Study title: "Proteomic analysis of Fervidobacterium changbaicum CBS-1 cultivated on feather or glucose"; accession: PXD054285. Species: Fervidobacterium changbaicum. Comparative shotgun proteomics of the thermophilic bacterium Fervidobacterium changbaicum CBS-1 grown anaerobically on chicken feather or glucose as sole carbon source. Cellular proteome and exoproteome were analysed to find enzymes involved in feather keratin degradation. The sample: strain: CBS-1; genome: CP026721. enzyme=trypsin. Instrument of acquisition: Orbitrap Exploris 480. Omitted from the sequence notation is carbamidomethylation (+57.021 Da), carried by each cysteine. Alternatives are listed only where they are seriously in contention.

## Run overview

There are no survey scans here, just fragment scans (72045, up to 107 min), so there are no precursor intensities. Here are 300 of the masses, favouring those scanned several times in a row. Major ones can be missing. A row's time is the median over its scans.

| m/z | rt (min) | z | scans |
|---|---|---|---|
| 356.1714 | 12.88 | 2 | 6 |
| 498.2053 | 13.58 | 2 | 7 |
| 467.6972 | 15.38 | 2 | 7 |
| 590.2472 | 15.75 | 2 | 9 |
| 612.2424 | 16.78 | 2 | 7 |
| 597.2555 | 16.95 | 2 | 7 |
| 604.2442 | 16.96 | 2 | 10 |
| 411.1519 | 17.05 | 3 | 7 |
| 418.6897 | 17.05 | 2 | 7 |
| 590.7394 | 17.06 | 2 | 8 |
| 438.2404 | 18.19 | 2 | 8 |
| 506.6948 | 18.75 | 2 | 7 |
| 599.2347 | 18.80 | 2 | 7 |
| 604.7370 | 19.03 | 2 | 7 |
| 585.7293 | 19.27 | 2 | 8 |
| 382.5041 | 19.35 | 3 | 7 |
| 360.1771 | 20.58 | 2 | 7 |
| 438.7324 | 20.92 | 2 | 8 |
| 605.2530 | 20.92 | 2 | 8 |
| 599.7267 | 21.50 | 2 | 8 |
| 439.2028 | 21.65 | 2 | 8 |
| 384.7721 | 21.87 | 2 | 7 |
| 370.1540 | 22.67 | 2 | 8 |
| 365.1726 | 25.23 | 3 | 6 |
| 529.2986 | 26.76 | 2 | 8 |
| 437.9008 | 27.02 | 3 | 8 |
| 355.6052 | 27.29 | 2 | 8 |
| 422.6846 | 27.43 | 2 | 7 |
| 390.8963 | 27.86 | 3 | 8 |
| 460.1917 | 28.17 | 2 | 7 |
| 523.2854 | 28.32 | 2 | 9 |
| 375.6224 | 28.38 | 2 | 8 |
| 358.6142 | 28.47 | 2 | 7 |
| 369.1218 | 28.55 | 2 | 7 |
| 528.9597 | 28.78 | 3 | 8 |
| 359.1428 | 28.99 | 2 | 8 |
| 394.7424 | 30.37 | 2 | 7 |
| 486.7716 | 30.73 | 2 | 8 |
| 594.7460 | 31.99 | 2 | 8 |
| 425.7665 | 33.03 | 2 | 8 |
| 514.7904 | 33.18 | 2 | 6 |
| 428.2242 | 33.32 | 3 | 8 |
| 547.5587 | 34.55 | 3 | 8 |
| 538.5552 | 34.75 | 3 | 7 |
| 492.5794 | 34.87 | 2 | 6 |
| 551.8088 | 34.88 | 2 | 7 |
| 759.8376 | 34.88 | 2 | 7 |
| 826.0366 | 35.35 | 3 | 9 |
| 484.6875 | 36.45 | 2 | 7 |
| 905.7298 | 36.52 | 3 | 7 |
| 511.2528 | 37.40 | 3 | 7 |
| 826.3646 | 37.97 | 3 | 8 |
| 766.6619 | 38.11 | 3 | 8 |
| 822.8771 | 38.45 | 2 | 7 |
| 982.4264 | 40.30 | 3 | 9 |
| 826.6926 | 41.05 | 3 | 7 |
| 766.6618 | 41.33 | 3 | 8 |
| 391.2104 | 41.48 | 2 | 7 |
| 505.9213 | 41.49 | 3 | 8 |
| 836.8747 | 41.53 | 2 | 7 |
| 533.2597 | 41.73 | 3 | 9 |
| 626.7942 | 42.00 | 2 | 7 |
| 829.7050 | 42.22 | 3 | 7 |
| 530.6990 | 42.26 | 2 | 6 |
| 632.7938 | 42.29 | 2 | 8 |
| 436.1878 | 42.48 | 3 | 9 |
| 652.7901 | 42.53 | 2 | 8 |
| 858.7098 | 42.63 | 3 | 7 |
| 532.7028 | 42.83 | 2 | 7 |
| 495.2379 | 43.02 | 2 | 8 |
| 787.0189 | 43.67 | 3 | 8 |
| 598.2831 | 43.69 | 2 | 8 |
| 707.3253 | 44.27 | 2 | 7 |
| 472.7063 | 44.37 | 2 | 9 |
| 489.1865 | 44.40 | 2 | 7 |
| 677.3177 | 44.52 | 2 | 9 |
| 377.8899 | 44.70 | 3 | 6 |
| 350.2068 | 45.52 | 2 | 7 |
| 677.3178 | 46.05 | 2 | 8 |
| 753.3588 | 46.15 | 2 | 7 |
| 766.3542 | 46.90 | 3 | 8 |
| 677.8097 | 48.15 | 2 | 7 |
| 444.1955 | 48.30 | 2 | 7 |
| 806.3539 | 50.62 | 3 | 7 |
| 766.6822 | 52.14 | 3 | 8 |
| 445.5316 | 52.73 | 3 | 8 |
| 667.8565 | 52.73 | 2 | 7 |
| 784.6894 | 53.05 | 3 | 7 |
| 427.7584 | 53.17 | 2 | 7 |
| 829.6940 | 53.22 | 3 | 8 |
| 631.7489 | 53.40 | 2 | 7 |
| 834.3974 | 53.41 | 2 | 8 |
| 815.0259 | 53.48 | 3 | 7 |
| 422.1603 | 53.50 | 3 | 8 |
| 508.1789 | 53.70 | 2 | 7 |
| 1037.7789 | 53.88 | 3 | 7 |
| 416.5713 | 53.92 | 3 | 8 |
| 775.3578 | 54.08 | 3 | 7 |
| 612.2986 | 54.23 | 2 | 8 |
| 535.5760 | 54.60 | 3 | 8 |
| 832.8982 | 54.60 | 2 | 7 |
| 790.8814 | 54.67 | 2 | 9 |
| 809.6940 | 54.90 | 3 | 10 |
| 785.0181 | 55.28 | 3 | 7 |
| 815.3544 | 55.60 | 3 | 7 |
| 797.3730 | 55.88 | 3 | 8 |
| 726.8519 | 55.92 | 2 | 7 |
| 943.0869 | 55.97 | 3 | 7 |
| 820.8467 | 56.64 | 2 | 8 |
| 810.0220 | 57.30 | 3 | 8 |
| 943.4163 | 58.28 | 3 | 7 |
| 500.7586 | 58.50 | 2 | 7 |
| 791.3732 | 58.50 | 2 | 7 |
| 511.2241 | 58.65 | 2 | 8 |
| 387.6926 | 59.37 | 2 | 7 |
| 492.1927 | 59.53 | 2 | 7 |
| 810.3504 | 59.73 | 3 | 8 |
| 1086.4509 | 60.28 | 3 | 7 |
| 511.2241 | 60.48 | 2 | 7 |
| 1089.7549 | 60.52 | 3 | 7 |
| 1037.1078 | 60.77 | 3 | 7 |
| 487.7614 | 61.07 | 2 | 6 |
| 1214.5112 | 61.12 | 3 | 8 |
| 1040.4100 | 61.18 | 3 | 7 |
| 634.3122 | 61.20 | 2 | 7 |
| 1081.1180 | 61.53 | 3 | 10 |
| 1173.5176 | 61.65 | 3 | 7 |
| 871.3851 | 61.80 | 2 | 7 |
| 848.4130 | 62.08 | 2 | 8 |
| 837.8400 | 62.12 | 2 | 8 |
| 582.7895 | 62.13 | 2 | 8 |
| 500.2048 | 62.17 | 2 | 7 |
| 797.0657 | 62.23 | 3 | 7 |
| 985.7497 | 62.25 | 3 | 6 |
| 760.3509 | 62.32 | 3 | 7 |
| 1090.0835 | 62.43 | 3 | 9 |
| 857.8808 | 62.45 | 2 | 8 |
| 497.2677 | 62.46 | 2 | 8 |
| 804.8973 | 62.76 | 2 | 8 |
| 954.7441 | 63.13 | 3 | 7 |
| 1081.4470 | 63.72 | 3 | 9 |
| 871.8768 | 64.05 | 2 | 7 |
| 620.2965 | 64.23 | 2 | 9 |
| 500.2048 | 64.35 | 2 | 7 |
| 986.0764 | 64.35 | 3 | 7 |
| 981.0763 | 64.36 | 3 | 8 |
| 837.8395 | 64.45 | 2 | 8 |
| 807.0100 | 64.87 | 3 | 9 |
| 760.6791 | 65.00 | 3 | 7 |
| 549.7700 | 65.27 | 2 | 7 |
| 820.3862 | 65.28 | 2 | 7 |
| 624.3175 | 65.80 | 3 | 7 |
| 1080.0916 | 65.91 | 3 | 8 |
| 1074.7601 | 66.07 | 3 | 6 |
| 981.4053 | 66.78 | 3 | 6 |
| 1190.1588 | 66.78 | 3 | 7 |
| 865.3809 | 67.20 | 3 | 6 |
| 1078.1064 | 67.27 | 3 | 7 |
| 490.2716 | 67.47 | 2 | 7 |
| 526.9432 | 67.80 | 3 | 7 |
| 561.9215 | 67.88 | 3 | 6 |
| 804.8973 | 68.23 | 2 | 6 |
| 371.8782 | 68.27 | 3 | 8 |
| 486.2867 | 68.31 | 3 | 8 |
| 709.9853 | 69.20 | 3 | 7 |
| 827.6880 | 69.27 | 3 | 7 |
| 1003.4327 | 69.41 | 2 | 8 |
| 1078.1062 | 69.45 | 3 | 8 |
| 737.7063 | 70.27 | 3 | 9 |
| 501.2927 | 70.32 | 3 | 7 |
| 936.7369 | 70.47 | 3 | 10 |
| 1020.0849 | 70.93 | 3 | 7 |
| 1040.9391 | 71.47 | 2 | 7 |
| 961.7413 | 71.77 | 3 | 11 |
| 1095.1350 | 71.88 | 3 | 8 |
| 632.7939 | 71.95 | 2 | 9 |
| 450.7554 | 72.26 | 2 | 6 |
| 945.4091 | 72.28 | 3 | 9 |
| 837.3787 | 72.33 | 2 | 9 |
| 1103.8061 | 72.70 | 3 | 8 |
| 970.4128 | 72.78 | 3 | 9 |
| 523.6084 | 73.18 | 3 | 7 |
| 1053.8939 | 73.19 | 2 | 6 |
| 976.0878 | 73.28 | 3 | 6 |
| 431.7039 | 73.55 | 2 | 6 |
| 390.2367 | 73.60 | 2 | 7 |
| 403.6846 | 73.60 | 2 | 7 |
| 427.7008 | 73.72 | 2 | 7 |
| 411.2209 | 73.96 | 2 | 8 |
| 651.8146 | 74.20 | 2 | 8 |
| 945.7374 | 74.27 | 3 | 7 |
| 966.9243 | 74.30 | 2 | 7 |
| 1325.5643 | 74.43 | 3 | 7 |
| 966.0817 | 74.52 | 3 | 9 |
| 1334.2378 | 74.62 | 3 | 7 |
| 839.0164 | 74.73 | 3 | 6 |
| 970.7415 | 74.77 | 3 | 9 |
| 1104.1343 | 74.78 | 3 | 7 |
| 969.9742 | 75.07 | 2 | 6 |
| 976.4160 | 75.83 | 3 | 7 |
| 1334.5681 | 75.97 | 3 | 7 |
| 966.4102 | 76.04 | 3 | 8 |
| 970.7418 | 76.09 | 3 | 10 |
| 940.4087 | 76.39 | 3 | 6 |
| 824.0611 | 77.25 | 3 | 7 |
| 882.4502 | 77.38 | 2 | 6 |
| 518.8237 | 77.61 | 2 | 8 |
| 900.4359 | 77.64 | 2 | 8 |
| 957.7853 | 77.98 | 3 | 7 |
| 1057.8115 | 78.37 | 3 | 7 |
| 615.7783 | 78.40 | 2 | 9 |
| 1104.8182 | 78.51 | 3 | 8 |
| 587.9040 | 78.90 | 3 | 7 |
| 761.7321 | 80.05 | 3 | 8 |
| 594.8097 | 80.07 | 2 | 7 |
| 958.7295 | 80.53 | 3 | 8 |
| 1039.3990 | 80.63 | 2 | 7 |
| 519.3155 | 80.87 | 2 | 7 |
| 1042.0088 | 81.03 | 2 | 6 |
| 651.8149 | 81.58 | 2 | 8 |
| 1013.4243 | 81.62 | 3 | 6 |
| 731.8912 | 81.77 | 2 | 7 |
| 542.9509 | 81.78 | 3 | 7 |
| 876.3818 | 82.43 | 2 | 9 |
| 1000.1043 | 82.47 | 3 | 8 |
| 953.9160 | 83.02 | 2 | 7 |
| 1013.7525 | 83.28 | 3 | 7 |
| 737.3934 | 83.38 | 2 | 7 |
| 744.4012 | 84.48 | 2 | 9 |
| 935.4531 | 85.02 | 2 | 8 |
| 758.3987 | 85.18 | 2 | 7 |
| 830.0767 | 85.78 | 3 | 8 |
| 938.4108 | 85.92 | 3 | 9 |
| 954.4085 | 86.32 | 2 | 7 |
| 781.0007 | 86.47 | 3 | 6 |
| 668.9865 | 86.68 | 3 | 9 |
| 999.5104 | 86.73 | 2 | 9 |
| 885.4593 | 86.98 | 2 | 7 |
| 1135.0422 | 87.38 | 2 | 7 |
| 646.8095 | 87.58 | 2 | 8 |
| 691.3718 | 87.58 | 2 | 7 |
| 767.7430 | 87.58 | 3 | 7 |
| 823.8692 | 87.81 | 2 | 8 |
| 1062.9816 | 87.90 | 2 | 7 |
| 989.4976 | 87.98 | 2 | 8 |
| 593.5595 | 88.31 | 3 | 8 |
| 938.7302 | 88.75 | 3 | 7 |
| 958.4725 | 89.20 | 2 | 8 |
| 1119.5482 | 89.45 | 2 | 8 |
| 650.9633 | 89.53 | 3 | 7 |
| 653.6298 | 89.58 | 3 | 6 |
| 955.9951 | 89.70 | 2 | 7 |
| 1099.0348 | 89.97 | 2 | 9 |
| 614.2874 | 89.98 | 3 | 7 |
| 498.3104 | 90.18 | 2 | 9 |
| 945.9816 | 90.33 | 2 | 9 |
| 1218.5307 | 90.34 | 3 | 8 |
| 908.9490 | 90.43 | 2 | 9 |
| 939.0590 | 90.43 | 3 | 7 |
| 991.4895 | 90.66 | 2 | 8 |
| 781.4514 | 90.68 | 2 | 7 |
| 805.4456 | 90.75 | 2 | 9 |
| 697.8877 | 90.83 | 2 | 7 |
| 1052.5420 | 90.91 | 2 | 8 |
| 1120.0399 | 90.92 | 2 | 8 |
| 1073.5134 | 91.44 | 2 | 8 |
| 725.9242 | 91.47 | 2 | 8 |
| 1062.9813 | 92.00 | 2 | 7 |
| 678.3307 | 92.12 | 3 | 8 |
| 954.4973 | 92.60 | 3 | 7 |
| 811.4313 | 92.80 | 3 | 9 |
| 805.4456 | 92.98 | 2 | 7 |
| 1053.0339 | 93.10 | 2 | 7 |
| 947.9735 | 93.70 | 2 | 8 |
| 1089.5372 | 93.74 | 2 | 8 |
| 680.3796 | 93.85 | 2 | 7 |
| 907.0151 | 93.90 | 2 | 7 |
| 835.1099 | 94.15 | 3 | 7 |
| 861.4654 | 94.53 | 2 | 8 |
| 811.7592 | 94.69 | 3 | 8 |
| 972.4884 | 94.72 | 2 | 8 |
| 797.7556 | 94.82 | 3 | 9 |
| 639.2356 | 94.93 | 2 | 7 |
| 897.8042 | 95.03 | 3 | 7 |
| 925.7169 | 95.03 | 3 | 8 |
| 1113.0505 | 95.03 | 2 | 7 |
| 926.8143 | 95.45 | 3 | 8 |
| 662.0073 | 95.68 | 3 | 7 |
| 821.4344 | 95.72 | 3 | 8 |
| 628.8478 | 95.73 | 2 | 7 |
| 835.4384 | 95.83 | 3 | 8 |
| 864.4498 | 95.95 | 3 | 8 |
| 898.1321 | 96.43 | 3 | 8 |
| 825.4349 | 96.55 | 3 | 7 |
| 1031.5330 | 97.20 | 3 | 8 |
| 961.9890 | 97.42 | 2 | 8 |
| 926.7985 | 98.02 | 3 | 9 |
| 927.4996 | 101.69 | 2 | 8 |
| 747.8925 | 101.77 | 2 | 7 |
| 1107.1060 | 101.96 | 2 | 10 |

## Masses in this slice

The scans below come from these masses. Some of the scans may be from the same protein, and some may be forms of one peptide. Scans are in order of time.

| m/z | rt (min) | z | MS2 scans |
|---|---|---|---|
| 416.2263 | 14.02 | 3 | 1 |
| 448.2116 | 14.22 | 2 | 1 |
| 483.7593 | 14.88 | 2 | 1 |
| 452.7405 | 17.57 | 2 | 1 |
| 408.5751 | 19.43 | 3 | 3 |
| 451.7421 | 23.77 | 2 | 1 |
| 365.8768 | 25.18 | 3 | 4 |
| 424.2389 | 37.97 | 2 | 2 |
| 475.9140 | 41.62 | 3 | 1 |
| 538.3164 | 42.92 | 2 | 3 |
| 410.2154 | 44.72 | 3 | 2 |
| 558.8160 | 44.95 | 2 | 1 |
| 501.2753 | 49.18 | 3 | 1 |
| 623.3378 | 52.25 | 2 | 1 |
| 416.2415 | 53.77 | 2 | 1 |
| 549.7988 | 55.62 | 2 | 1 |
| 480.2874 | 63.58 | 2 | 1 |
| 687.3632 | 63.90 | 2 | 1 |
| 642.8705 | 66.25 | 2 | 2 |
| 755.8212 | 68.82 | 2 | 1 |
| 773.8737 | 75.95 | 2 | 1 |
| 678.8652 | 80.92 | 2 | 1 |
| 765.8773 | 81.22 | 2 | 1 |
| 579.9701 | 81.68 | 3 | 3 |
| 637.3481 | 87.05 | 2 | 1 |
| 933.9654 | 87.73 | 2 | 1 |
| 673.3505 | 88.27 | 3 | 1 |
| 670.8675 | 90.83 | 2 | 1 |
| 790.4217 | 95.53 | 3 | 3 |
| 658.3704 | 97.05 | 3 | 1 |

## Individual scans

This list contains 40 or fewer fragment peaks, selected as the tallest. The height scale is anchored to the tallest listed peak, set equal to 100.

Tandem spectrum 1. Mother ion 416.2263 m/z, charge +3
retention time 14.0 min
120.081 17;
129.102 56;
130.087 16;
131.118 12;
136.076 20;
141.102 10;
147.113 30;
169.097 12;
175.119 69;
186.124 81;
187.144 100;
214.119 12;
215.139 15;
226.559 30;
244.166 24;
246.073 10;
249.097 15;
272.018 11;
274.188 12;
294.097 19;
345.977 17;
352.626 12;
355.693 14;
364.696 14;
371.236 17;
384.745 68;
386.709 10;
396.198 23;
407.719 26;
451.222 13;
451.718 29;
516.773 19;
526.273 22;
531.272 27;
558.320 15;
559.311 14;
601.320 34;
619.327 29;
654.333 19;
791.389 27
Fragment annotation:
m/z 175.12: y1
m/z 187.14: a2
m/z 215.14: b2
m/z 396.20: y6 2+
m/z 451.22: y7-H2O 2+
m/z 451.72: y7-NH3 2+
m/z 516.77: y8 2+
m/z 526.27: y4
m/z 654.33: y5
m/z 791.39: y6
Best hit: TIIQHQHVDR
Certainty: 99%
From: ABC transporter ATP-binding protein (CBS1_06665, A0ABX5QSK8)

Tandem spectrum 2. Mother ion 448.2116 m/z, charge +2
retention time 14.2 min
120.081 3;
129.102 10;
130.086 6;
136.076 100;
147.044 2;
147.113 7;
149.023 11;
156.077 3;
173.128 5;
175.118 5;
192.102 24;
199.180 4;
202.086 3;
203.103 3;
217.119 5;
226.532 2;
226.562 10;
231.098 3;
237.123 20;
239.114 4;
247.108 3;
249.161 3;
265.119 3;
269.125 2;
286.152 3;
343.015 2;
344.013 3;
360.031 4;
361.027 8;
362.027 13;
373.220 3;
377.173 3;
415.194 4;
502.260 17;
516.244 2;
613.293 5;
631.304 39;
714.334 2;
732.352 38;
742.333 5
Fragment annotation:
m/z 136.08: imm. Y
m/z 203.10: int TE-CO
m/z 217.12: y2
m/z 231.10: int TE
m/z 237.12: a2
m/z 247.11: b2-H2O
m/z 265.12: b2
m/z 286.15: int ER
m/z 373.22: y3
m/z 415.19: int EER
m/z 502.26: y4
m/z 516.24: int TEER
m/z 613.29: y5-H2O
m/z 631.30: y5
m/z 732.35: y6
Best hit: YTEERPT
Certainty: 99%
From: Alpha/beta hydrolase (CBS1_08260, A0ABX5QTE8)

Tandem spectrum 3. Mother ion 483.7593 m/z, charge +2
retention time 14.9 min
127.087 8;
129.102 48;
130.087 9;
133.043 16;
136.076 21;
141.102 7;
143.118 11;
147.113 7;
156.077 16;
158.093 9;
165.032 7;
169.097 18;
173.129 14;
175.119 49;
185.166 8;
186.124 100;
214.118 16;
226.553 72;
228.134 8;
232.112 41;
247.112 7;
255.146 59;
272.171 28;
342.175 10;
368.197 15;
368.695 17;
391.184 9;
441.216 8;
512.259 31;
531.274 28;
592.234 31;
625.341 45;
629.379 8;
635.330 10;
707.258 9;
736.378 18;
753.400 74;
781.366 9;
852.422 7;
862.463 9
Fragment annotation:
m/z 158.09: y1-NH3
m/z 175.12: y1
m/z 186.12: a2
m/z 214.12: b2
m/z 228.13: int VQ
m/z 342.18: b3
m/z 368.20: y6-H2O 2+
m/z 441.22: y3
m/z 512.26: y4
m/z 625.34: y5
m/z 736.38: y6-NH3
m/z 753.40: y6
Best hit: NVQLAHER
Certainty: 99%
From: Alpha/beta hydrolase (CBS1_08260, A0ABX5QTE8)

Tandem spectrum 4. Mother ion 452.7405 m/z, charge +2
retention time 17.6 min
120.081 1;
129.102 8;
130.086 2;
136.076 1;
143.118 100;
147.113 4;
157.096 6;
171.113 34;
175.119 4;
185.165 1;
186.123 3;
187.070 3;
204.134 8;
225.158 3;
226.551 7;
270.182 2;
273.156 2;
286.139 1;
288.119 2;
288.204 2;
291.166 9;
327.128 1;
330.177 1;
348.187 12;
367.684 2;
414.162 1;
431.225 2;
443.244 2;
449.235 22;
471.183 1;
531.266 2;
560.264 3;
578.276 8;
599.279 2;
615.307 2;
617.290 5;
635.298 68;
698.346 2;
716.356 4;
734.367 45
Fragment annotation:
m/z 129.10: y1-H2O
m/z 130.09: y1-NH3
m/z 143.12: a2
m/z 147.11: y1
m/z 157.10: int VG
m/z 171.11: b2
m/z 186.12: y2-H2O
m/z 187.07: int GE
m/z 204.13: y2
m/z 270.18: b3
m/z 273.16: y3-H2O
m/z 286.14: int VGE
m/z 288.12: int GET
m/z 291.17: y3
m/z 330.18: y4-H2O
m/z 348.19: y4
m/z 367.68: y8 2+
m/z 431.23: y5-H2O
m/z 449.24: y5
m/z 560.26: y6-H2O
m/z 578.28: y6
m/z 617.29: y7-H2O
m/z 635.30: y7
m/z 716.36: y8-H2O
m/z 734.37: y8
Best hit: GIVGETGSGK
Certainty: 99%
From: ABC transporter ATP-binding protein (CBS1_06665, A0ABX5QSK8)

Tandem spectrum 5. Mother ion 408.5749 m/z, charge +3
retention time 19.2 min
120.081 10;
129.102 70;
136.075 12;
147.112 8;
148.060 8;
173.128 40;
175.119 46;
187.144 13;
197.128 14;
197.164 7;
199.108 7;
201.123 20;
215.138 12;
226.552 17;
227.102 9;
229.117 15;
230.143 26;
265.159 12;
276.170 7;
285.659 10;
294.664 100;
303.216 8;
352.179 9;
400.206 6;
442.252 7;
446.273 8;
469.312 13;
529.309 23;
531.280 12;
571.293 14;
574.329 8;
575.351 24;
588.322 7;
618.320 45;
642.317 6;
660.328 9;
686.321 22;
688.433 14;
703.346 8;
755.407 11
Fragment annotation:
m/z 175.12: y1
m/z 265.16: y4 2+
m/z 303.22: y2
m/z 469.31: b4
m/z 529.31: y4
m/z 755.41: y6
Best hit: KVQIPEPEKR
Certainty: 90%
From: ABC transporter ATP-binding protein (CBS1_06665, A0ABX5QSK8)

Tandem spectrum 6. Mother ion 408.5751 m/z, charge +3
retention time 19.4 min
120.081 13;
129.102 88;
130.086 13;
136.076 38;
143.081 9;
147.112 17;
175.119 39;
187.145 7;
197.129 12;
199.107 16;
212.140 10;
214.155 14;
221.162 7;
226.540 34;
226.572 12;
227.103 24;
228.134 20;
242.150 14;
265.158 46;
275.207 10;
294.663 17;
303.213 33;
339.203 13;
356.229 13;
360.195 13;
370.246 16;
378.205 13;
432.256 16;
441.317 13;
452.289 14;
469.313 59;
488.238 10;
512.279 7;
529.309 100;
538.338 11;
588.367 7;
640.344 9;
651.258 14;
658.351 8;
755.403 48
Same precursor as scan 5 and at about the same time. The peaks in common include that scan's b4, y1, y2, y4, y4 2+ and y6.
Fragment annotation:
m/z 175.12: y1
m/z 199.11: int PE-CO
m/z 214.16: int QI-CO
m/z 227.10: int PE
m/z 228.13: int VQ
m/z 242.15: int QI
m/z 265.16: y4 2+
m/z 303.21: y2
m/z 339.20: b3-NH3
m/z 356.23: b3
m/z 378.21: y6 2+
m/z 432.26: y3
m/z 441.32: a4
m/z 452.29: b4-NH3
m/z 469.31: b4
m/z 512.28: y4-NH3
m/z 529.31: y4
m/z 640.34: y5-H2O
m/z 658.35: y5
m/z 755.40: y6
Best hit: KVQIPEPEKR
Certainty: 99%
From: ABC transporter ATP-binding protein (CBS1_06665, A0ABX5QSK8)

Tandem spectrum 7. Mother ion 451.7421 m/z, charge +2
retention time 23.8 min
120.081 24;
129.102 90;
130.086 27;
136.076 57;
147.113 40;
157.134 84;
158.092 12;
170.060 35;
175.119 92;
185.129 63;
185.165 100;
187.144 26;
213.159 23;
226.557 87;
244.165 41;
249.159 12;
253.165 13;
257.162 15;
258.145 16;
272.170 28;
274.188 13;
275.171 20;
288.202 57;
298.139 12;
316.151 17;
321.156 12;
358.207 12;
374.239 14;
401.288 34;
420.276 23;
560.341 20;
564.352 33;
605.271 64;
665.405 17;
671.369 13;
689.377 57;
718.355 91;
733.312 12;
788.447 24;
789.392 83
Fragment annotation:
m/z 129.10: y1-H2O
m/z 130.09: y1-NH3
m/z 147.11: y1
m/z 157.13: a2
m/z 185.13: b2
m/z 244.17: y2
m/z 358.21: y3
m/z 605.27: y5
m/z 718.36: y6
m/z 789.39: y7
Best hit: IALSCNPK
Certainty: 99%
From: ABC transporter ATP-binding protein (CBS1_06665, A0ABX5QSK8)

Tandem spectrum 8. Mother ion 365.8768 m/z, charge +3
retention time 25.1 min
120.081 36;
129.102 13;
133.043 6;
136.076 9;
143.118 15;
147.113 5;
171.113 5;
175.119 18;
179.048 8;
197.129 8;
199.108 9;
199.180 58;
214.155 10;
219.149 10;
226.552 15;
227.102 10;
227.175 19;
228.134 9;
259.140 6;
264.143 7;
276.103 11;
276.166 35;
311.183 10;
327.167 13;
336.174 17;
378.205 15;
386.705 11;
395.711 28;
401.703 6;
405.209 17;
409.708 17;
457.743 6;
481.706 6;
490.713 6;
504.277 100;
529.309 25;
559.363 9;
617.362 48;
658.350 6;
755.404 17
Relative to scan 5, this peptide measures about 128.09 Da lighter. Shared peaks include that scan's y1, y4 and y6.
Fragment annotation:
m/z 175.12: y1
m/z 228.13: b2
m/z 378.21: y6 2+
m/z 529.31: y4
m/z 658.35: y5
m/z 755.40: y6
Best hit: VQIPEPEKR
Certainty: 90%
From: ABC transporter ATP-binding protein (CBS1_06665, A0ABX5QSK8)

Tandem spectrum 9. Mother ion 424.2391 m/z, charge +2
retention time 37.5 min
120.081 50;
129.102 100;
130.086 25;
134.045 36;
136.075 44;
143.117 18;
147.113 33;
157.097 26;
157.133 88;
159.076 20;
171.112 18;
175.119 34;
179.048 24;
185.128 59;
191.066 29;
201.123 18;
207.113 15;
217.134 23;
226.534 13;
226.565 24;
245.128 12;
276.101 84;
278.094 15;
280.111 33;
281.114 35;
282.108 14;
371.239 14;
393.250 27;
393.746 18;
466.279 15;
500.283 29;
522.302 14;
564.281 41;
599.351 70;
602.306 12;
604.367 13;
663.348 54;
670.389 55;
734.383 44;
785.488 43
Fragment annotation:
m/z 157.13: a2
m/z 175.12: y1
m/z 185.13: b2
m/z 371.24: y3-CH4SO
m/z 500.28: y4-CH4SO
m/z 564.28: y4
m/z 599.35: y5-CH4SO
m/z 663.35: y5
m/z 670.39: y6-CH4SO
m/z 734.38: y6
Best hit: LAVEM(+15.99)LR
Certainty: 98%
From: ABC transporter ATP-binding protein (CBS1_06665, A0ABX5QSK8)

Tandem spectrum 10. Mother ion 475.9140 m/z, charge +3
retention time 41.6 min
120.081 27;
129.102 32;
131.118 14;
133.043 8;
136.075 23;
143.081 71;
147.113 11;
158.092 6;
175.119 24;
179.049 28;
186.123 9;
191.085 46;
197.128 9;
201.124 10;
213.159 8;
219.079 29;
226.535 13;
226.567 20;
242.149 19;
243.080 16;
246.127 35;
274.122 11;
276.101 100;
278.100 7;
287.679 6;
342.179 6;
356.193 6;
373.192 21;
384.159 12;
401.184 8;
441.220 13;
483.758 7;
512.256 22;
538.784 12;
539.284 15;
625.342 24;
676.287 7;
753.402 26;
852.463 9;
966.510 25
Compared with scan 3, this peptide measures about 459.22 Da heavier. The peaks in common include scan 3's y1, y3, y4, y5 and y6.
Fragment annotation:
m/z 158.09: y1-NH3
m/z 175.12: y1
m/z 191.09: a2
m/z 219.08: b2
m/z 342.18: int QNV
m/z 356.19: int LQN
m/z 373.19: int MLQ
m/z 441.22: y3
m/z 483.76: y8 2+
m/z 512.26: y4
m/z 538.78: y9-H2O 2+
m/z 539.28: y9-H2O 2+ 13C
m/z 625.34: y5
m/z 753.40: y6
m/z 852.46: y7
m/z 966.51: y8
Best hit: SMLQNVQLAHER
Certainty: 99%
From: Alpha/beta hydrolase (CBS1_08260, A0ABX5QTE8)

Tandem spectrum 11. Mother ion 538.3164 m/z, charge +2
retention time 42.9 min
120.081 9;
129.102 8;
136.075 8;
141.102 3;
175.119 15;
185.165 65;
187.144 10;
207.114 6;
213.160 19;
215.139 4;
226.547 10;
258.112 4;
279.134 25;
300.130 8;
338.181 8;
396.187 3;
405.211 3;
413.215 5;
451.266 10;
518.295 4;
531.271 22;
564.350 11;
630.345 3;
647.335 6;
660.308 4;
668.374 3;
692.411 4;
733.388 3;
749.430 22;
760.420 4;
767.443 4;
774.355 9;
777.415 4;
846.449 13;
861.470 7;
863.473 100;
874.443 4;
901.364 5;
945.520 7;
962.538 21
Fragment annotation:
m/z 136.08: imm. Y
m/z 175.12: y1
m/z 185.17: a2
m/z 213.16: b2
m/z 300.13: int NGQ
m/z 338.18: y2
m/z 413.22: int NGQI
m/z 451.27: y3
m/z 564.35: y4
m/z 692.41: y5
m/z 749.43: y6
m/z 846.45: y7-NH3
m/z 863.47: y7
m/z 945.52: y8-NH3
m/z 962.54: y8
Best hit: IVNGQIIYR
Certainty: 99%
From: ABC transporter ATP-binding protein (CBS1_06665, A0ABX5QSK8)
Likely also present: LTTLELSNGK/2 at m/z 538.30, with b2 215.14, y4 405.21, y5 518.30, y6 647.34, y7 760.42, y8 861.47

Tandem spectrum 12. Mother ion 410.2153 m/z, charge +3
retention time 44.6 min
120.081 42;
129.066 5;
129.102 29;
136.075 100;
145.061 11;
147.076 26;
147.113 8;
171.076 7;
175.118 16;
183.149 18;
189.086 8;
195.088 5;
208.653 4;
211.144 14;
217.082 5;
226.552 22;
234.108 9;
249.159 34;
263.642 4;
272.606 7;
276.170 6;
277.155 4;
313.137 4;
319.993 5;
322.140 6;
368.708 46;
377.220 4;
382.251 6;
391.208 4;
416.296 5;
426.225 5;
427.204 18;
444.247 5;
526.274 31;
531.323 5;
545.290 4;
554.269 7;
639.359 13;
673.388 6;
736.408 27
Fragment annotation:
m/z 136.08: imm. Y
m/z 175.12: y1
m/z 183.15: int PL-CO
m/z 189.09: int TD-CO
m/z 211.14: int PL
m/z 217.08: int TD
m/z 249.16: a2
m/z 263.64: y4 2+
m/z 277.16: b2
m/z 368.71: y6 2+
m/z 426.23: y7 2+
m/z 427.20: y3
m/z 526.27: y4
m/z 639.36: y5
m/z 736.41: y6
Best hit: YITDPLVHDR
Certainty: 99%
From: Alpha/beta hydrolase (CBS1_08260, A0ABX5QTE8)

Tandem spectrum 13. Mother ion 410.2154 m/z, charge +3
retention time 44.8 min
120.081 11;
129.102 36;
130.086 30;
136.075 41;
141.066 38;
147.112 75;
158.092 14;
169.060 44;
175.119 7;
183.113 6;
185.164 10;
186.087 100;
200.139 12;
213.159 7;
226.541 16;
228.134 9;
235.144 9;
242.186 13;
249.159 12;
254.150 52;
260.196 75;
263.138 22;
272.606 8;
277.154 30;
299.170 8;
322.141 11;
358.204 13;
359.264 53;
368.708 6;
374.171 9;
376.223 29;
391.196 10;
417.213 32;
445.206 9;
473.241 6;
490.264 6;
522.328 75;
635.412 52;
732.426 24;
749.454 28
Same precursor as scan 12 and at about the same time. Recurring here: scan 12's b2, y1 and y6 2+.
Fragment annotation:
m/z 136.08: imm. Y
m/z 158.09: y1-NH3
m/z 175.12: y1
m/z 249.16: a2
m/z 277.15: b2
m/z 368.71: y6 2+
m/z 417.21: y7-H2O 2+
Best hit: YITDPLVHDR
Certainty: 90%
From: Alpha/beta hydrolase (CBS1_08260, A0ABX5QTE8)
Likely also present: ANIYVLK/2 at m/z 410.75, with y1 147.11, b2 186.09, y2 260.20, b3 299.17, y3 359.26, y4 522.33, y5 635.41, y6 749.45

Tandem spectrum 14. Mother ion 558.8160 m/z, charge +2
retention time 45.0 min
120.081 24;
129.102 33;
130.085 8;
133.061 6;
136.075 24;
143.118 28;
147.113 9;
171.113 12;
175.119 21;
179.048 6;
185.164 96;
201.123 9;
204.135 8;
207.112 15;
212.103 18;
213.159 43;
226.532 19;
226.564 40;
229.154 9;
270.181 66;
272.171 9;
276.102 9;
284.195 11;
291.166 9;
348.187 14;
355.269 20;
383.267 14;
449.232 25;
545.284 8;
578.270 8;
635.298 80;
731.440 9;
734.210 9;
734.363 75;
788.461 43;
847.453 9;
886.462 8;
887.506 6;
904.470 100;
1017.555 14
Relative to scan 4, this peptide measures about 212.15 Da heavier. The peaks in common include that scan's y1, y2, y3, y4, y5, y6, y7 and y8. Shifted by that mass: that scan's b2 to 383.27 (b4 here).
Fragment annotation:
m/z 129.10: y1-H2O
m/z 130.09: y1-NH3
m/z 143.12: int LG-CO
m/z 147.11: y1
m/z 171.11: int LG
m/z 185.16: a2
m/z 204.14: y2
m/z 213.16: b2
m/z 270.18: b3
m/z 284.20: int LGI
m/z 291.17: y3
m/z 348.19: y4
m/z 355.27: a4
m/z 383.27: b4
m/z 449.23: y5
m/z 578.27: y6
m/z 635.30: y7
m/z 734.36: y8
m/z 847.45: y9
m/z 886.46: y10-H2O
m/z 904.47: y10
m/z 1017.56: y11
Best hit: VLGIVGETGSGK
Certainty: 99%
From: ABC transporter ATP-binding protein (CBS1_06665, A0ABX5QSK8)

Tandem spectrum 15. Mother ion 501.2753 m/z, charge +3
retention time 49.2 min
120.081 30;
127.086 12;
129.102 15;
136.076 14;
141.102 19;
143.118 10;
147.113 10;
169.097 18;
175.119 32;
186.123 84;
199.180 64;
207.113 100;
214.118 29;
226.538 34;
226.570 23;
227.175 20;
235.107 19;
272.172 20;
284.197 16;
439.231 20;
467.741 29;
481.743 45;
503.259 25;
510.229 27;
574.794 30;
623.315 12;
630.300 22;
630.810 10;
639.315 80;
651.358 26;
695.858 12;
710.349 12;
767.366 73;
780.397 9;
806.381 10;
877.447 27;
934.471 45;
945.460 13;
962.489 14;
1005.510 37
Fragment annotation:
m/z 120.08: imm. F
m/z 129.10: y1-H2O
m/z 147.11: y1
m/z 186.12: a2
m/z 214.12: b2
m/z 284.20: int GLI
m/z 439.23: y8 2+
m/z 467.74: y9 2+
m/z 503.26: y10 2+
m/z 651.36: y6
m/z 780.40: y7
m/z 877.45: y8
m/z 934.47: y9
m/z 1005.51: y10
Best hit: NVGLIAGPEGGFSRK
Certainty: 99%
From: Ribosomal RNA small subunit methyltransferase E (CBS1_00720, A0ABX5QPL1)

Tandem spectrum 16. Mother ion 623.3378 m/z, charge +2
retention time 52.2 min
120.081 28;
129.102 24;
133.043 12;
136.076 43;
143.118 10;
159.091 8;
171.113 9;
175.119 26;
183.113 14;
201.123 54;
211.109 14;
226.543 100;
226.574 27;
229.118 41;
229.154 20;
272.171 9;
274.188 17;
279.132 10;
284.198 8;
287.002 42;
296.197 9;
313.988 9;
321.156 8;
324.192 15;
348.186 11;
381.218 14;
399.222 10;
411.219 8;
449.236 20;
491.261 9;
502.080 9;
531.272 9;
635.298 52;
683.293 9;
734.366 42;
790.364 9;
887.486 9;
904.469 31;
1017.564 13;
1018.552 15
Compared with scan 14, this peptide measures about 129.04 Da heavier. Shared peaks include scan 14's y4, y5, y7, y8, y10 and y11. Shifted by that mass: scan 14's b3 to 399.22 (b4 here).
Fragment annotation:
m/z 129.10: y1-H2O
m/z 201.12: a2
m/z 211.11: b2-H2O
m/z 229.12: b2
m/z 284.20: int LGI
m/z 324.19: b3-H2O
m/z 348.19: y4
m/z 381.22: b4-H2O
m/z 399.22: b4
m/z 449.24: y5
m/z 635.30: y7
m/z 734.37: y8
m/z 904.47: y10
m/z 1017.56: y11
Best hit: EVLGIVGETGSGK
Certainty: 99%
From: ABC transporter ATP-binding protein (CBS1_06665, A0ABX5QSK8)

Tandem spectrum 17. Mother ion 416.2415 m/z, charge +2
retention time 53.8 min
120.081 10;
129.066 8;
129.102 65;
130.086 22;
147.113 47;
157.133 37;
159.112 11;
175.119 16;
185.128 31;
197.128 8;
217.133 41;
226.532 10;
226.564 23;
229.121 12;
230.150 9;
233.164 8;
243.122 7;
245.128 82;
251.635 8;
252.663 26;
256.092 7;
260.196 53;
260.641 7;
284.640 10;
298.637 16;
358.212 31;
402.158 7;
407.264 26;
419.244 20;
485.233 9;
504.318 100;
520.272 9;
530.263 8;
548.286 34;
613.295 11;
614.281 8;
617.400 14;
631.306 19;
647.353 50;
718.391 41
Relative to scan 9, this peptide measures about 16.00 Da lighter. The peaks in common include that scan's b2 and y1. Moved by the same mass: scan 9's y4 to 548.29, y5 to 647.35, y6 to 718.39.
Fragment annotation:
m/z 157.13: a2
m/z 175.12: y1
m/z 185.13: b2
m/z 419.24: y3
m/z 548.29: y4
m/z 647.35: y5
m/z 718.39: y6
Best hit: LAVEMLR
Certainty: 95%
From: ABC transporter ATP-binding protein (CBS1_06665, A0ABX5QSK8)
Likely also present: TKDGTQLPFLK/3 at m/z 416.57, with y1 147.11, b2 230.15, y2 260.20, y3 407.26, y4 504.32, y5 617.40, b6 631.31

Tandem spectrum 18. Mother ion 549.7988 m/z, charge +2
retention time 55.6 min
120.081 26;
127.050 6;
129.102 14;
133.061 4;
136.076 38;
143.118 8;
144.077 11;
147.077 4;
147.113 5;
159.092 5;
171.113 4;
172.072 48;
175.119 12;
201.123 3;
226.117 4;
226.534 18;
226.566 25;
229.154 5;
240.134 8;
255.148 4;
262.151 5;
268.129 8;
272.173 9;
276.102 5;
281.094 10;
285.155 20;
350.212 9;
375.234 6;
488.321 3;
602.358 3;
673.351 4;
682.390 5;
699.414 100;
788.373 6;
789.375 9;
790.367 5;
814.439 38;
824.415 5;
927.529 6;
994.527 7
Fragment annotation:
m/z 143.12: int GI-CO
m/z 144.08: a2
m/z 171.11: int GI
m/z 172.07: b2
m/z 175.12: y1
m/z 201.12: int LS
m/z 262.15: y2
m/z 268.13: b3-NH3
m/z 285.16: b3
m/z 350.21: y6 2+
m/z 375.23: y3
m/z 488.32: y4
m/z 602.36: y5
m/z 682.39: y6-NH3
m/z 699.41: y6
m/z 814.44: y7
m/z 927.53: y8
Best hit: NGIDPNLLSR
Certainty: 99%
From: Alpha/beta hydrolase (CBS1_08260, A0ABX5QTE8)

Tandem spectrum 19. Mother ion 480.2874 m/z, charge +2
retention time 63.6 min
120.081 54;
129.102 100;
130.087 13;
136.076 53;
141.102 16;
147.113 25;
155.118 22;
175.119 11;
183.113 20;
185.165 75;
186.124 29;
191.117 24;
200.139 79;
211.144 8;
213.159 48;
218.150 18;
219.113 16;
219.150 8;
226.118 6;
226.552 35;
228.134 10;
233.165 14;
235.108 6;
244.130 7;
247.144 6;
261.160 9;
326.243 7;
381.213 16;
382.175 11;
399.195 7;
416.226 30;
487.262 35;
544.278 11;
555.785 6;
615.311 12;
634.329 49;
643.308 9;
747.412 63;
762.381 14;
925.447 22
Fragment annotation:
m/z 120.08: imm. F
m/z 175.12: y1
m/z 185.17: a2
m/z 213.16: b2
m/z 326.24: b3
m/z 399.20: y4-NH3
m/z 416.23: y4
m/z 487.26: y5
m/z 634.33: y6
m/z 747.41: y7
Best hit: LVLFAPSGR
Certainty: 90%
From: Ribosomal RNA small subunit methyltransferase E (CBS1_00720, A0ABX5QPL1)
Likely also present: NIVGKYFAYYAK/3 at m/z 479.59, with y1 147.11, y2 218.15, b2 228.13, y3 381.21, y4 544.28, y5 615.31, y6 762.38, y7 925.45

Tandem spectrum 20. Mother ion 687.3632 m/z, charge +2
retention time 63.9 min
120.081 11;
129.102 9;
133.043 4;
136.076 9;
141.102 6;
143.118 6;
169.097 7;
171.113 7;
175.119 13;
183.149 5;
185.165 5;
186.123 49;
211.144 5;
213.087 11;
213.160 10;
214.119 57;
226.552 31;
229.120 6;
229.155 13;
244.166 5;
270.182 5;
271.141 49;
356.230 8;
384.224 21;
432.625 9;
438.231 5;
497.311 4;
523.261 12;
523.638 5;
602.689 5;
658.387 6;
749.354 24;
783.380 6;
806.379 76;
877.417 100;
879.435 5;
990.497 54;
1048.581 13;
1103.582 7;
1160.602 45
Relative to scan 15, this peptide measures about 128.09 Da lighter. The peaks in common include that scan's b2. Shifted by that mass: scan 15's y6 to 523.26 (y5 here), y8 to 749.35 (y7 here), y9 to 806.38 (y8 here), y10 to 877.42 (y9 here).
Fragment annotation:
m/z 120.08: imm. F
m/z 143.12: int GL-CO
m/z 171.11: int GL
m/z 175.12: y1
m/z 186.12: a2
m/z 214.12: b2
m/z 270.18: int VGL
m/z 271.14: b3
m/z 356.23: a4
m/z 384.22: b4
m/z 497.31: b5
m/z 523.26: y5
m/z 749.35: y7
m/z 806.38: y8
m/z 877.42: y9
m/z 990.50: y10
m/z 1103.58: y11
m/z 1160.60: y12
Best hit: NVGLIAGPEGGFSR
Certainty: 99%
From: Ribosomal RNA small subunit methyltransferase E (CBS1_00720, A0ABX5QPL1)

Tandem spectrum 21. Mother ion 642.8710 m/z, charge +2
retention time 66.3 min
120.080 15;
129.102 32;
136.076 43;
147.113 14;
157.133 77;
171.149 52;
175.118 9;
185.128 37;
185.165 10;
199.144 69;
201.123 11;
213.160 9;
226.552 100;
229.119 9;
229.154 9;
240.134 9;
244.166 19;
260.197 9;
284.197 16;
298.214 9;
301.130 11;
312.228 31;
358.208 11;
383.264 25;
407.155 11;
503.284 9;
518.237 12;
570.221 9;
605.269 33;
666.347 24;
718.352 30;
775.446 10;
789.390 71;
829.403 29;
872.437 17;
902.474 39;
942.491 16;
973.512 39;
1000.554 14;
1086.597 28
Against scan 7, this peptide measures about 382.26 Da heavier. Recurring here: scan 7's y1, y2, y3, y5, y6 and y7.
Fragment annotation:
m/z 129.10: y1-H2O
m/z 147.11: y1
m/z 171.15: a2
m/z 185.17: int VI-CO
m/z 199.14: b2
m/z 201.12: int LS
m/z 213.16: int VI
m/z 244.17: y2
m/z 284.20: int VIA
m/z 298.21: int IAI
m/z 312.23: b3
m/z 358.21: y3
m/z 383.26: b4
m/z 518.24: y4
m/z 605.27: y5
m/z 718.35: y6
m/z 789.39: y7
m/z 902.47: y8
m/z 973.51: y9
m/z 1086.60: y10
Best hit: VVIAIALSCNPK
Certainty: 99%
From: ABC transporter ATP-binding protein (CBS1_06665, A0ABX5QSK8)
Likely also present: AIEVEKDSIIYYNEIK/3 at m/z 643.01, with b2 185.13, y2 260.20, y4 503.28, y5 666.35, y6 829.40, b8 872.44, y7 942.49

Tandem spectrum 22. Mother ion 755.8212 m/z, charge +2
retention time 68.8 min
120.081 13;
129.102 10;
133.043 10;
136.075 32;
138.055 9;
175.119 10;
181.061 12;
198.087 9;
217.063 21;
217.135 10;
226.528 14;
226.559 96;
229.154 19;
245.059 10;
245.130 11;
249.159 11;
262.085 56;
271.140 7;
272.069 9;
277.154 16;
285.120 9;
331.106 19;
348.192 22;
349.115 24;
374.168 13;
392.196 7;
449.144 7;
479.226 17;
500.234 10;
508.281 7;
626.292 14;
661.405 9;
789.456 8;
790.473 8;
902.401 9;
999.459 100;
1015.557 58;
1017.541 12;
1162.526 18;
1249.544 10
Fragment annotation:
m/z 120.08: imm. F
m/z 129.10: y1-H2O
m/z 136.08: imm. Y
m/z 198.09: b2-CH4SO
m/z 245.06: b2-NH3
m/z 262.09: b2
m/z 285.12: b3-CH4SO
m/z 331.11: b3-H2O
m/z 349.12: b3
m/z 374.17: int PFE
m/z 392.20: y4
m/z 479.23: y5
m/z 500.23: y9 2+
m/z 626.29: y6
m/z 902.40: y8
m/z 999.46: y9
m/z 1162.53: y10
m/z 1249.54: y11
Best hit: M(+15.99)NSYPFEFSGGMK
Certainty: 99%
From: ABC transporter ATP-binding protein (CBS1_06665, A0ABX5QSK8)

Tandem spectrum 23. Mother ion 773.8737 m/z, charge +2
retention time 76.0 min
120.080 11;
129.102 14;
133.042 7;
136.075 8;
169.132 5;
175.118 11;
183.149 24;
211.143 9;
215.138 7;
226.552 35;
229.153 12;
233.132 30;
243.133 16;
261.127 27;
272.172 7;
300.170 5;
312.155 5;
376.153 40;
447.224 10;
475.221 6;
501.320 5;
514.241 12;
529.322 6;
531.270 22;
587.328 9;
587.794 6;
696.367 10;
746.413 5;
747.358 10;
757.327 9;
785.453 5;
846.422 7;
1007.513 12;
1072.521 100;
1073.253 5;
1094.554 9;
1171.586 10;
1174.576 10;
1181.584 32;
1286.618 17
Fragment annotation:
m/z 120.08: imm. F
m/z 133.04: imm. C(cam)
m/z 175.12: y1
m/z 233.13: a2
m/z 261.13: b2
m/z 272.17: y2
m/z 312.16: b3-CH4SO
m/z 376.15: b3
m/z 447.22: a4
m/z 475.22: b4
m/z 587.33: y5
m/z 747.36: y6
m/z 846.42: y7
m/z 1072.52: y9
m/z 1171.59: y10
m/z 1286.62: y11
Best hit: M(+15.99)IDVPEVCPFAPR
Certainty: 99%
From: ABC transporter ATP-binding protein (CBS1_06665, A0ABX5QSK8)

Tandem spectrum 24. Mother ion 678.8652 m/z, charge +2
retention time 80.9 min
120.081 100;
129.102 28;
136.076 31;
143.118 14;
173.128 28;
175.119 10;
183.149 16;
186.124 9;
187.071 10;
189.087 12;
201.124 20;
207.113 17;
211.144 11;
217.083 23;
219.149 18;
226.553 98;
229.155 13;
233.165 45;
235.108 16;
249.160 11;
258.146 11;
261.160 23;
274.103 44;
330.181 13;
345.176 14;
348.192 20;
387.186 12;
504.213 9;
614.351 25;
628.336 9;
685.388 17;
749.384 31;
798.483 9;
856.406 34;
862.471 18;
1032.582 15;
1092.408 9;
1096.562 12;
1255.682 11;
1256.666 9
Fragment annotation:
m/z 120.08: imm. F
m/z 129.10: y1-H2O
m/z 229.16: y2-NH3
m/z 233.17: a2
m/z 261.16: b2
m/z 330.18: b3-H2O
m/z 348.19: b3
m/z 614.35: y6-CH4SO
m/z 685.39: y7-CH4SO
m/z 749.38: y7
m/z 862.47: y8
m/z 1096.56: y10
Best hit: LFSFLAPSM(+15.99)TVK
Certainty: 90%
From: Alpha/beta hydrolase (CBS1_08260, A0ABX5QTE8)

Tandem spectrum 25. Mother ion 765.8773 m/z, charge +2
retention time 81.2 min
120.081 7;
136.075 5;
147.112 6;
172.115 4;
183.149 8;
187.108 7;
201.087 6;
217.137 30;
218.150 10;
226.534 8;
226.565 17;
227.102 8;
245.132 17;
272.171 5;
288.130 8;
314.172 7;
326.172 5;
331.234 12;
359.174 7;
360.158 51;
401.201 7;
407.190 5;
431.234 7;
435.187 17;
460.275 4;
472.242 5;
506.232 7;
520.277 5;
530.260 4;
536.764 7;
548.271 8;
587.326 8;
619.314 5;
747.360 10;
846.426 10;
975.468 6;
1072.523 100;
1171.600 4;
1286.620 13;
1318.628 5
Relative to scan 23, this peptide measures about 15.99 Da lighter. Recurring here: scan 23's y2, y5, y6, y7, y9, y10 and y11. Shifted by that mass: scan 23's b2 to 245.13, b3 to 360.16.
Fragment annotation:
m/z 120.08: imm. F
m/z 217.14: a2
m/z 227.10: int PE
m/z 245.13: b2
m/z 272.17: y2
m/z 326.17: int VPE
m/z 360.16: b3
m/z 536.76: y9 2+
m/z 587.33: y5
m/z 747.36: y6
m/z 846.43: y7
m/z 975.47: y8
m/z 1072.52: y9
m/z 1171.60: y10
m/z 1286.62: y11
Best hit: MIDVPEVCPFAPR
Certainty: 99%
From: ABC transporter ATP-binding protein (CBS1_06665, A0ABX5QSK8)

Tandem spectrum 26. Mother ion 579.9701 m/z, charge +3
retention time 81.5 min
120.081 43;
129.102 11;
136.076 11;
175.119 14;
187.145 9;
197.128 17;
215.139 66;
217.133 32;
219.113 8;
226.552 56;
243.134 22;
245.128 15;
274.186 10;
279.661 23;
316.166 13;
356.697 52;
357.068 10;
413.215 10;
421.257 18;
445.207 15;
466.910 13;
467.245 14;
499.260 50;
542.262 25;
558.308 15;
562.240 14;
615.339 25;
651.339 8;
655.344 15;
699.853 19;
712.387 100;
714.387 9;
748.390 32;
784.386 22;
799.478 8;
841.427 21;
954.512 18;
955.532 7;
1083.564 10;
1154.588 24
Fragment annotation:
m/z 120.08: imm. F
m/z 175.12: y1
m/z 215.14: a2
m/z 217.13: int PF-CO
m/z 219.11: int FA
m/z 243.13: b2
m/z 245.13: int PF
m/z 274.19: y2
m/z 279.66: y4 2+
m/z 316.17: int PFA
m/z 356.70: y6 2+
m/z 413.22: int PPFA
m/z 421.26: y3
m/z 445.21: int PFAE
m/z 466.91: y12 3+
m/z 467.25: y12 3+ 13C
m/z 499.26: y13 3+
m/z 542.26: int PPFAE
m/z 558.31: y4
m/z 615.34: y5
m/z 651.34: y11 2+
m/z 655.34: b6
m/z 699.85: y12 2+
m/z 712.39: y6
m/z 748.39: y13 2+
m/z 784.39: b7
m/z 841.43: y7
m/z 954.51: y8
m/z 1083.56: y9
m/z 1154.59: y10
Best hit: ELPPFAELEPGHFVR
Certainty: 99%
From: ABC transporter ATP-binding protein (CBS1_06665, A0ABX5QSK8)

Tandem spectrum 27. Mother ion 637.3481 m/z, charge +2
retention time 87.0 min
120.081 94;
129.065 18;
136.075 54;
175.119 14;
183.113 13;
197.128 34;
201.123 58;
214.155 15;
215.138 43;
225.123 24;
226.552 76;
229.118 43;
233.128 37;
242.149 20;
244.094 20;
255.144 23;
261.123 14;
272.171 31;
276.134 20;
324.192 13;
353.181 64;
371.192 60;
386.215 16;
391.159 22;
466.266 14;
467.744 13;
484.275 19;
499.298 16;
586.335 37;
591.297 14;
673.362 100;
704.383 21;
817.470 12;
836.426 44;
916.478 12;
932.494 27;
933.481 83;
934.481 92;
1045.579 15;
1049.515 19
Fragment annotation:
m/z 201.12: a2
m/z 229.12: b2
m/z 324.19: b3-H2O
m/z 591.30: y5
m/z 704.38: y6
m/z 817.47: y7
m/z 932.49: y8
m/z 1045.58: y9
Best hit: EVIDLIDEVTK
Certainty: 90%
From: Alpha/beta hydrolase (CBS1_08260, A0ABX5QTE8)

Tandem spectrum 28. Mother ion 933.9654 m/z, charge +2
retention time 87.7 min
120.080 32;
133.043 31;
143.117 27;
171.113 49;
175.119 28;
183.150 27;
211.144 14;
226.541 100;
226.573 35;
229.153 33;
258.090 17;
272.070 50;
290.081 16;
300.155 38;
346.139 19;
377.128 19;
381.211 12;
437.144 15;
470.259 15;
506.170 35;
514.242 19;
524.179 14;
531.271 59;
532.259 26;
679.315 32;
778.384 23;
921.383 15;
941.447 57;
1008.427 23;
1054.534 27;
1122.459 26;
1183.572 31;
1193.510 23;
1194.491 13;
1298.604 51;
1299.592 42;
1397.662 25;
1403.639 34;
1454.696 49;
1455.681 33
Fragment annotation:
m/z 120.08: imm. F
m/z 143.12: a2
m/z 171.11: b2
m/z 175.12: y1
m/z 300.16: b3
m/z 470.26: b5
m/z 514.24: y4-H2O
m/z 679.32: y5
m/z 778.38: y6
m/z 941.45: y7
m/z 1054.53: y8
m/z 1183.57: y9
m/z 1298.60: y10
m/z 1397.66: y11
m/z 1454.70: y12
Best hit: AVELGVDEIYVFNNER
Certainty: 99%
From: Ribosomal RNA small subunit methyltransferase E (CBS1_00720, A0ABX5QPL1)

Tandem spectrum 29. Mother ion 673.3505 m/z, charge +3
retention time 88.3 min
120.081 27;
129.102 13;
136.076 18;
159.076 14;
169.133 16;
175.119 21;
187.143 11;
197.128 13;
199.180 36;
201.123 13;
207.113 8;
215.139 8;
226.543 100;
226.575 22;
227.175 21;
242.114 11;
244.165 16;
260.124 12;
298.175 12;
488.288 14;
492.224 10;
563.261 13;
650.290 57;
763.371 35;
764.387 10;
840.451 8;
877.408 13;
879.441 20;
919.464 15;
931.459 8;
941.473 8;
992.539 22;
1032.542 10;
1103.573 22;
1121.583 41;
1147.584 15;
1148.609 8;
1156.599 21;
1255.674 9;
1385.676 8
Fragment annotation:
m/z 120.08: imm. F
m/z 159.08: b2
m/z 175.12: y1
m/z 242.11: b3-H2O
m/z 260.12: b3
m/z 492.22: y4
m/z 563.26: y5
m/z 650.29: y6
m/z 763.37: y7
m/z 919.46: y9
m/z 1032.54: y10
m/z 1147.58: y11
m/z 1156.60: b11
m/z 1255.67: b12
m/z 1385.68: y13
Best hit: TGTIFITHDLGVISAMADR
Certainty: 70%
Competing matches: TGTLFITHDLGVISAMADR, 25%
Leucine and isoleucine cannot be told apart here.
From: ABC transporter ATP-binding protein (CBS1_06665, A0ABX5QSK8)

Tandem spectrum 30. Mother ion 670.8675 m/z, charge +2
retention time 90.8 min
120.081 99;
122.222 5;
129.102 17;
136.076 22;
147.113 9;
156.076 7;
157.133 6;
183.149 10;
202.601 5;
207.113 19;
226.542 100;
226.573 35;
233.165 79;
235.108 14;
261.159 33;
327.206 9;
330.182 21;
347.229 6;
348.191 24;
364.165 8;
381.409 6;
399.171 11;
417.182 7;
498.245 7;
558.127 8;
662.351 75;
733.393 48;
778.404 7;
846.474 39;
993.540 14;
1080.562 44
Relative to scan 24, this peptide measures about 16.00 Da lighter. Shared peaks include that scan's b2 and b3. Moved by the same mass: scan 24's y7 to 733.39, y8 to 846.47, y10 to 1080.56.
Fragment annotation:
m/z 120.08: imm. F
m/z 129.10: y1-H2O
m/z 147.11: y1
m/z 207.11: int FS-CO
m/z 233.17: a2
m/z 235.11: int FS
m/z 261.16: b2
m/z 330.18: b3-H2O
m/z 347.23: y3
m/z 348.19: b3
m/z 417.18: int PSMT
m/z 662.35: y6
m/z 733.39: y7
m/z 846.47: y8
m/z 993.54: y9
m/z 1080.56: y10
Best hit: LFSFLAPSMTVK
Certainty: 99%
From: Alpha/beta hydrolase (CBS1_08260, A0ABX5QTE8)

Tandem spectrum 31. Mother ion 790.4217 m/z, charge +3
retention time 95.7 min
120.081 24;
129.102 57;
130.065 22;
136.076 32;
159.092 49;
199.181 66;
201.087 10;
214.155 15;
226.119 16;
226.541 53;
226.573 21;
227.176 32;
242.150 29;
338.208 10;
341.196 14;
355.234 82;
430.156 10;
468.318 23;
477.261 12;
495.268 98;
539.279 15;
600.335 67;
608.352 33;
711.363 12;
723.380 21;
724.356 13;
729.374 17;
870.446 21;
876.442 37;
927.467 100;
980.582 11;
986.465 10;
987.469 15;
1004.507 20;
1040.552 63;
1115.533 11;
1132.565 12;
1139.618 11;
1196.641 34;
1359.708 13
Fragment annotation:
m/z 120.08: imm. F
m/z 129.10: y1-H2O
m/z 136.08: imm. Y
m/z 199.18: a2
m/z 201.09: int AE
m/z 214.16: int IQ-CO
m/z 227.18: b2
m/z 242.15: int IQ
m/z 338.21: b3-NH3
m/z 341.20: y3
m/z 355.23: b3
m/z 430.16: int AEND
m/z 468.32: b4
m/z 495.27: y5
m/z 608.35: y6
m/z 723.38: y7
m/z 870.45: y8
m/z 927.47: y9
m/z 1040.55: y10
m/z 1139.62: y11
m/z 1196.64: y12
m/z 1359.71: y13
Best hit: LIQLLAENDYGVIGFDLPGHGK
Certainty: 99%
From: Alpha/beta hydrolase (CBS1_08260, A0ABX5QTE8)
Likely also present: IKPVENVLSWAQQFEPQVEK/3 at m/z 790.42, with y5 600.34, y6 729.37, y7 876.44, b9 980.58, y8 1004.51, y9 1132.57

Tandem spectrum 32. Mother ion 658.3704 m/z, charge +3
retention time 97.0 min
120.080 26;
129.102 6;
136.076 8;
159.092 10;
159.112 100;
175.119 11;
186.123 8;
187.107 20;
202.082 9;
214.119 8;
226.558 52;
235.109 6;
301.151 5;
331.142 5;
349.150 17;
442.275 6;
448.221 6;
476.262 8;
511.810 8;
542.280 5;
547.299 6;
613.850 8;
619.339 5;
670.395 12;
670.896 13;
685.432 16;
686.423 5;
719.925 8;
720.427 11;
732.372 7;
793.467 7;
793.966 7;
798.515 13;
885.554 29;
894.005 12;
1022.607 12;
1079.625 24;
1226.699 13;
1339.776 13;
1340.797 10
Fragment annotation:
m/z 120.08: imm. F
m/z 159.11: a2
m/z 175.12: y1
m/z 186.12: int VN-CO
m/z 187.11: b2
m/z 202.08: int NS
m/z 214.12: int VN
m/z 235.11: int SF
m/z 301.15: b3
m/z 331.14: int NSF-H2O
m/z 349.15: int NSF
m/z 448.22: int VNSF
m/z 511.81: y10 2+
m/z 613.85: y12 2+
m/z 670.40: y13 2+
m/z 670.90: y13 2+ 13C
m/z 685.43: y7
m/z 719.93: y14 2+
m/z 720.43: y14 2+ 13C
m/z 793.47: y15 2+
m/z 793.97: y15 2+ 13C
m/z 798.52: y8
m/z 885.55: y9
m/z 894.01: y17 2+
m/z 1022.61: y10
m/z 1079.63: y11
m/z 1226.70: y12
m/z 1339.78: y13
Best hit: SVNSFVLFGHSLGGLIAVR
Certainty: 99%
From: Alpha/beta hydrolase (CBS1_08260, A0ABX5QTE8)

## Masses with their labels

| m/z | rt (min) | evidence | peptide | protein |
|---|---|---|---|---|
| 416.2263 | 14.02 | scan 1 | TIIQHQHVDR | ABC transporter ATP-binding protein (A0ABX5QSK8) |
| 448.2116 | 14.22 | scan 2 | YTEERPT | Alpha/beta hydrolase (A0ABX5QTE8) |
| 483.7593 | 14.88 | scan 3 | NVQLAHER | Alpha/beta hydrolase (A0ABX5QTE8) |
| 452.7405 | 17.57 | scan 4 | GIVGETGSGK | ABC transporter ATP-binding protein (A0ABX5QSK8) |
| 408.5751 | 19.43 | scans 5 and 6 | KVQIPEPEKR | ABC transporter ATP-binding protein (A0ABX5QSK8) |
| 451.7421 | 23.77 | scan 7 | IALSCNPK | ABC transporter ATP-binding protein (A0ABX5QSK8) |
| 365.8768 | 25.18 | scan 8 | VQIPEPEKR | ABC transporter ATP-binding protein (A0ABX5QSK8) |
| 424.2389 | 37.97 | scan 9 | LAVEM(+15.99)LR | ABC transporter ATP-binding protein (A0ABX5QSK8) |
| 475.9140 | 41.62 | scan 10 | SMLQNVQLAHER | Alpha/beta hydrolase (A0ABX5QTE8) |
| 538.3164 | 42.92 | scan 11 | IVNGQIIYR | ABC transporter ATP-binding protein (A0ABX5QSK8) |
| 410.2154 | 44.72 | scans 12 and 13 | YITDPLVHDR | Alpha/beta hydrolase (A0ABX5QTE8) |
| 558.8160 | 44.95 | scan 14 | VLGIVGETGSGK | ABC transporter ATP-binding protein (A0ABX5QSK8) |
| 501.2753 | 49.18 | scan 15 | NVGLIAGPEGGFSRK | Ribosomal RNA small subunit methyltransferase E (A0ABX5QPL1) |
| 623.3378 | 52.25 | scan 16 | EVLGIVGETGSGK | ABC transporter ATP-binding protein (A0ABX5QSK8) |
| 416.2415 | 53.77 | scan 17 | LAVEMLR | ABC transporter ATP-binding protein (A0ABX5QSK8) |
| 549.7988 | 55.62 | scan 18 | NGIDPNLLSR | Alpha/beta hydrolase (A0ABX5QTE8) |
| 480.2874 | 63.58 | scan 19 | LVLFAPSGR | Ribosomal RNA small subunit methyltransferase E (A0ABX5QPL1) |
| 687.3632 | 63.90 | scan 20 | NVGLIAGPEGGFSR | Ribosomal RNA small subunit methyltransferase E (A0ABX5QPL1) |
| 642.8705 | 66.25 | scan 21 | VVIAIALSCNPK | ABC transporter ATP-binding protein (A0ABX5QSK8) |
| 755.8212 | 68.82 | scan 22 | M(+15.99)NSYPFEFSGGMK | ABC transporter ATP-binding protein (A0ABX5QSK8) |
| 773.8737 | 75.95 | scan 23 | M(+15.99)IDVPEVCPFAPR | ABC transporter ATP-binding protein (A0ABX5QSK8) |
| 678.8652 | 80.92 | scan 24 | LFSFLAPSM(+15.99)TVK | Alpha/beta hydrolase (A0ABX5QTE8) |
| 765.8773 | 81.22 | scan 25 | MIDVPEVCPFAPR | ABC transporter ATP-binding protein (A0ABX5QSK8) |
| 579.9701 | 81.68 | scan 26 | ELPPFAELEPGHFVR | ABC transporter ATP-binding protein (A0ABX5QSK8) |
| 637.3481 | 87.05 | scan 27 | EVIDLIDEVTK | Alpha/beta hydrolase (A0ABX5QTE8) |
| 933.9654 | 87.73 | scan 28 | AVELGVDEIYVFNNER | Ribosomal RNA small subunit methyltransferase E (A0ABX5QPL1) |
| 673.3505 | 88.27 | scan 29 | TGTIFITHDLGVISAMADR (I or L uncertain) | ABC transporter ATP-binding protein (A0ABX5QSK8) |
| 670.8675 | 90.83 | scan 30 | LFSFLAPSMTVK | Alpha/beta hydrolase (A0ABX5QTE8) |
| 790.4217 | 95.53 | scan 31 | LIQLLAENDYGVIGFDLPGHGK | Alpha/beta hydrolase (A0ABX5QTE8) |
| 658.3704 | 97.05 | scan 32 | SVNSFVLFGHSLGGLIAVR | Alpha/beta hydrolase (A0ABX5QTE8) |

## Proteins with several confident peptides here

- Scans 1, 4, 5, 6, 7, 8, 9, 11, 14, 16, 17, 21, 22, 23, 25, 26 and 29: 14 peptides of ABC transporter ATP-binding protein (CBS1_06665, A0ABX5QSK8). These scans cover residues 35-47, 64-72, 120-129, 135-164, 167-178, 210-228, 282-294 and 305-319 of its 333 residues.
- Scans 2, 3, 10, 12, 13, 18, 24, 27, 30, 31 and 32: 9 peptides of Alpha/beta hydrolase (CBS1_08260, A0ABX5QTE8). These scans cover residues 31-52, 64-100, 126-147, 155-164 and 172-183 of its 261 residues.
- Scans 15, 19, 20 and 28: 4 peptides of Ribosomal RNA small subunit methyltransferase E (CBS1_00720, A0ABX5QPL1). These scans cover residues 74-82, 93-108 and 172-186 of its 225 residues.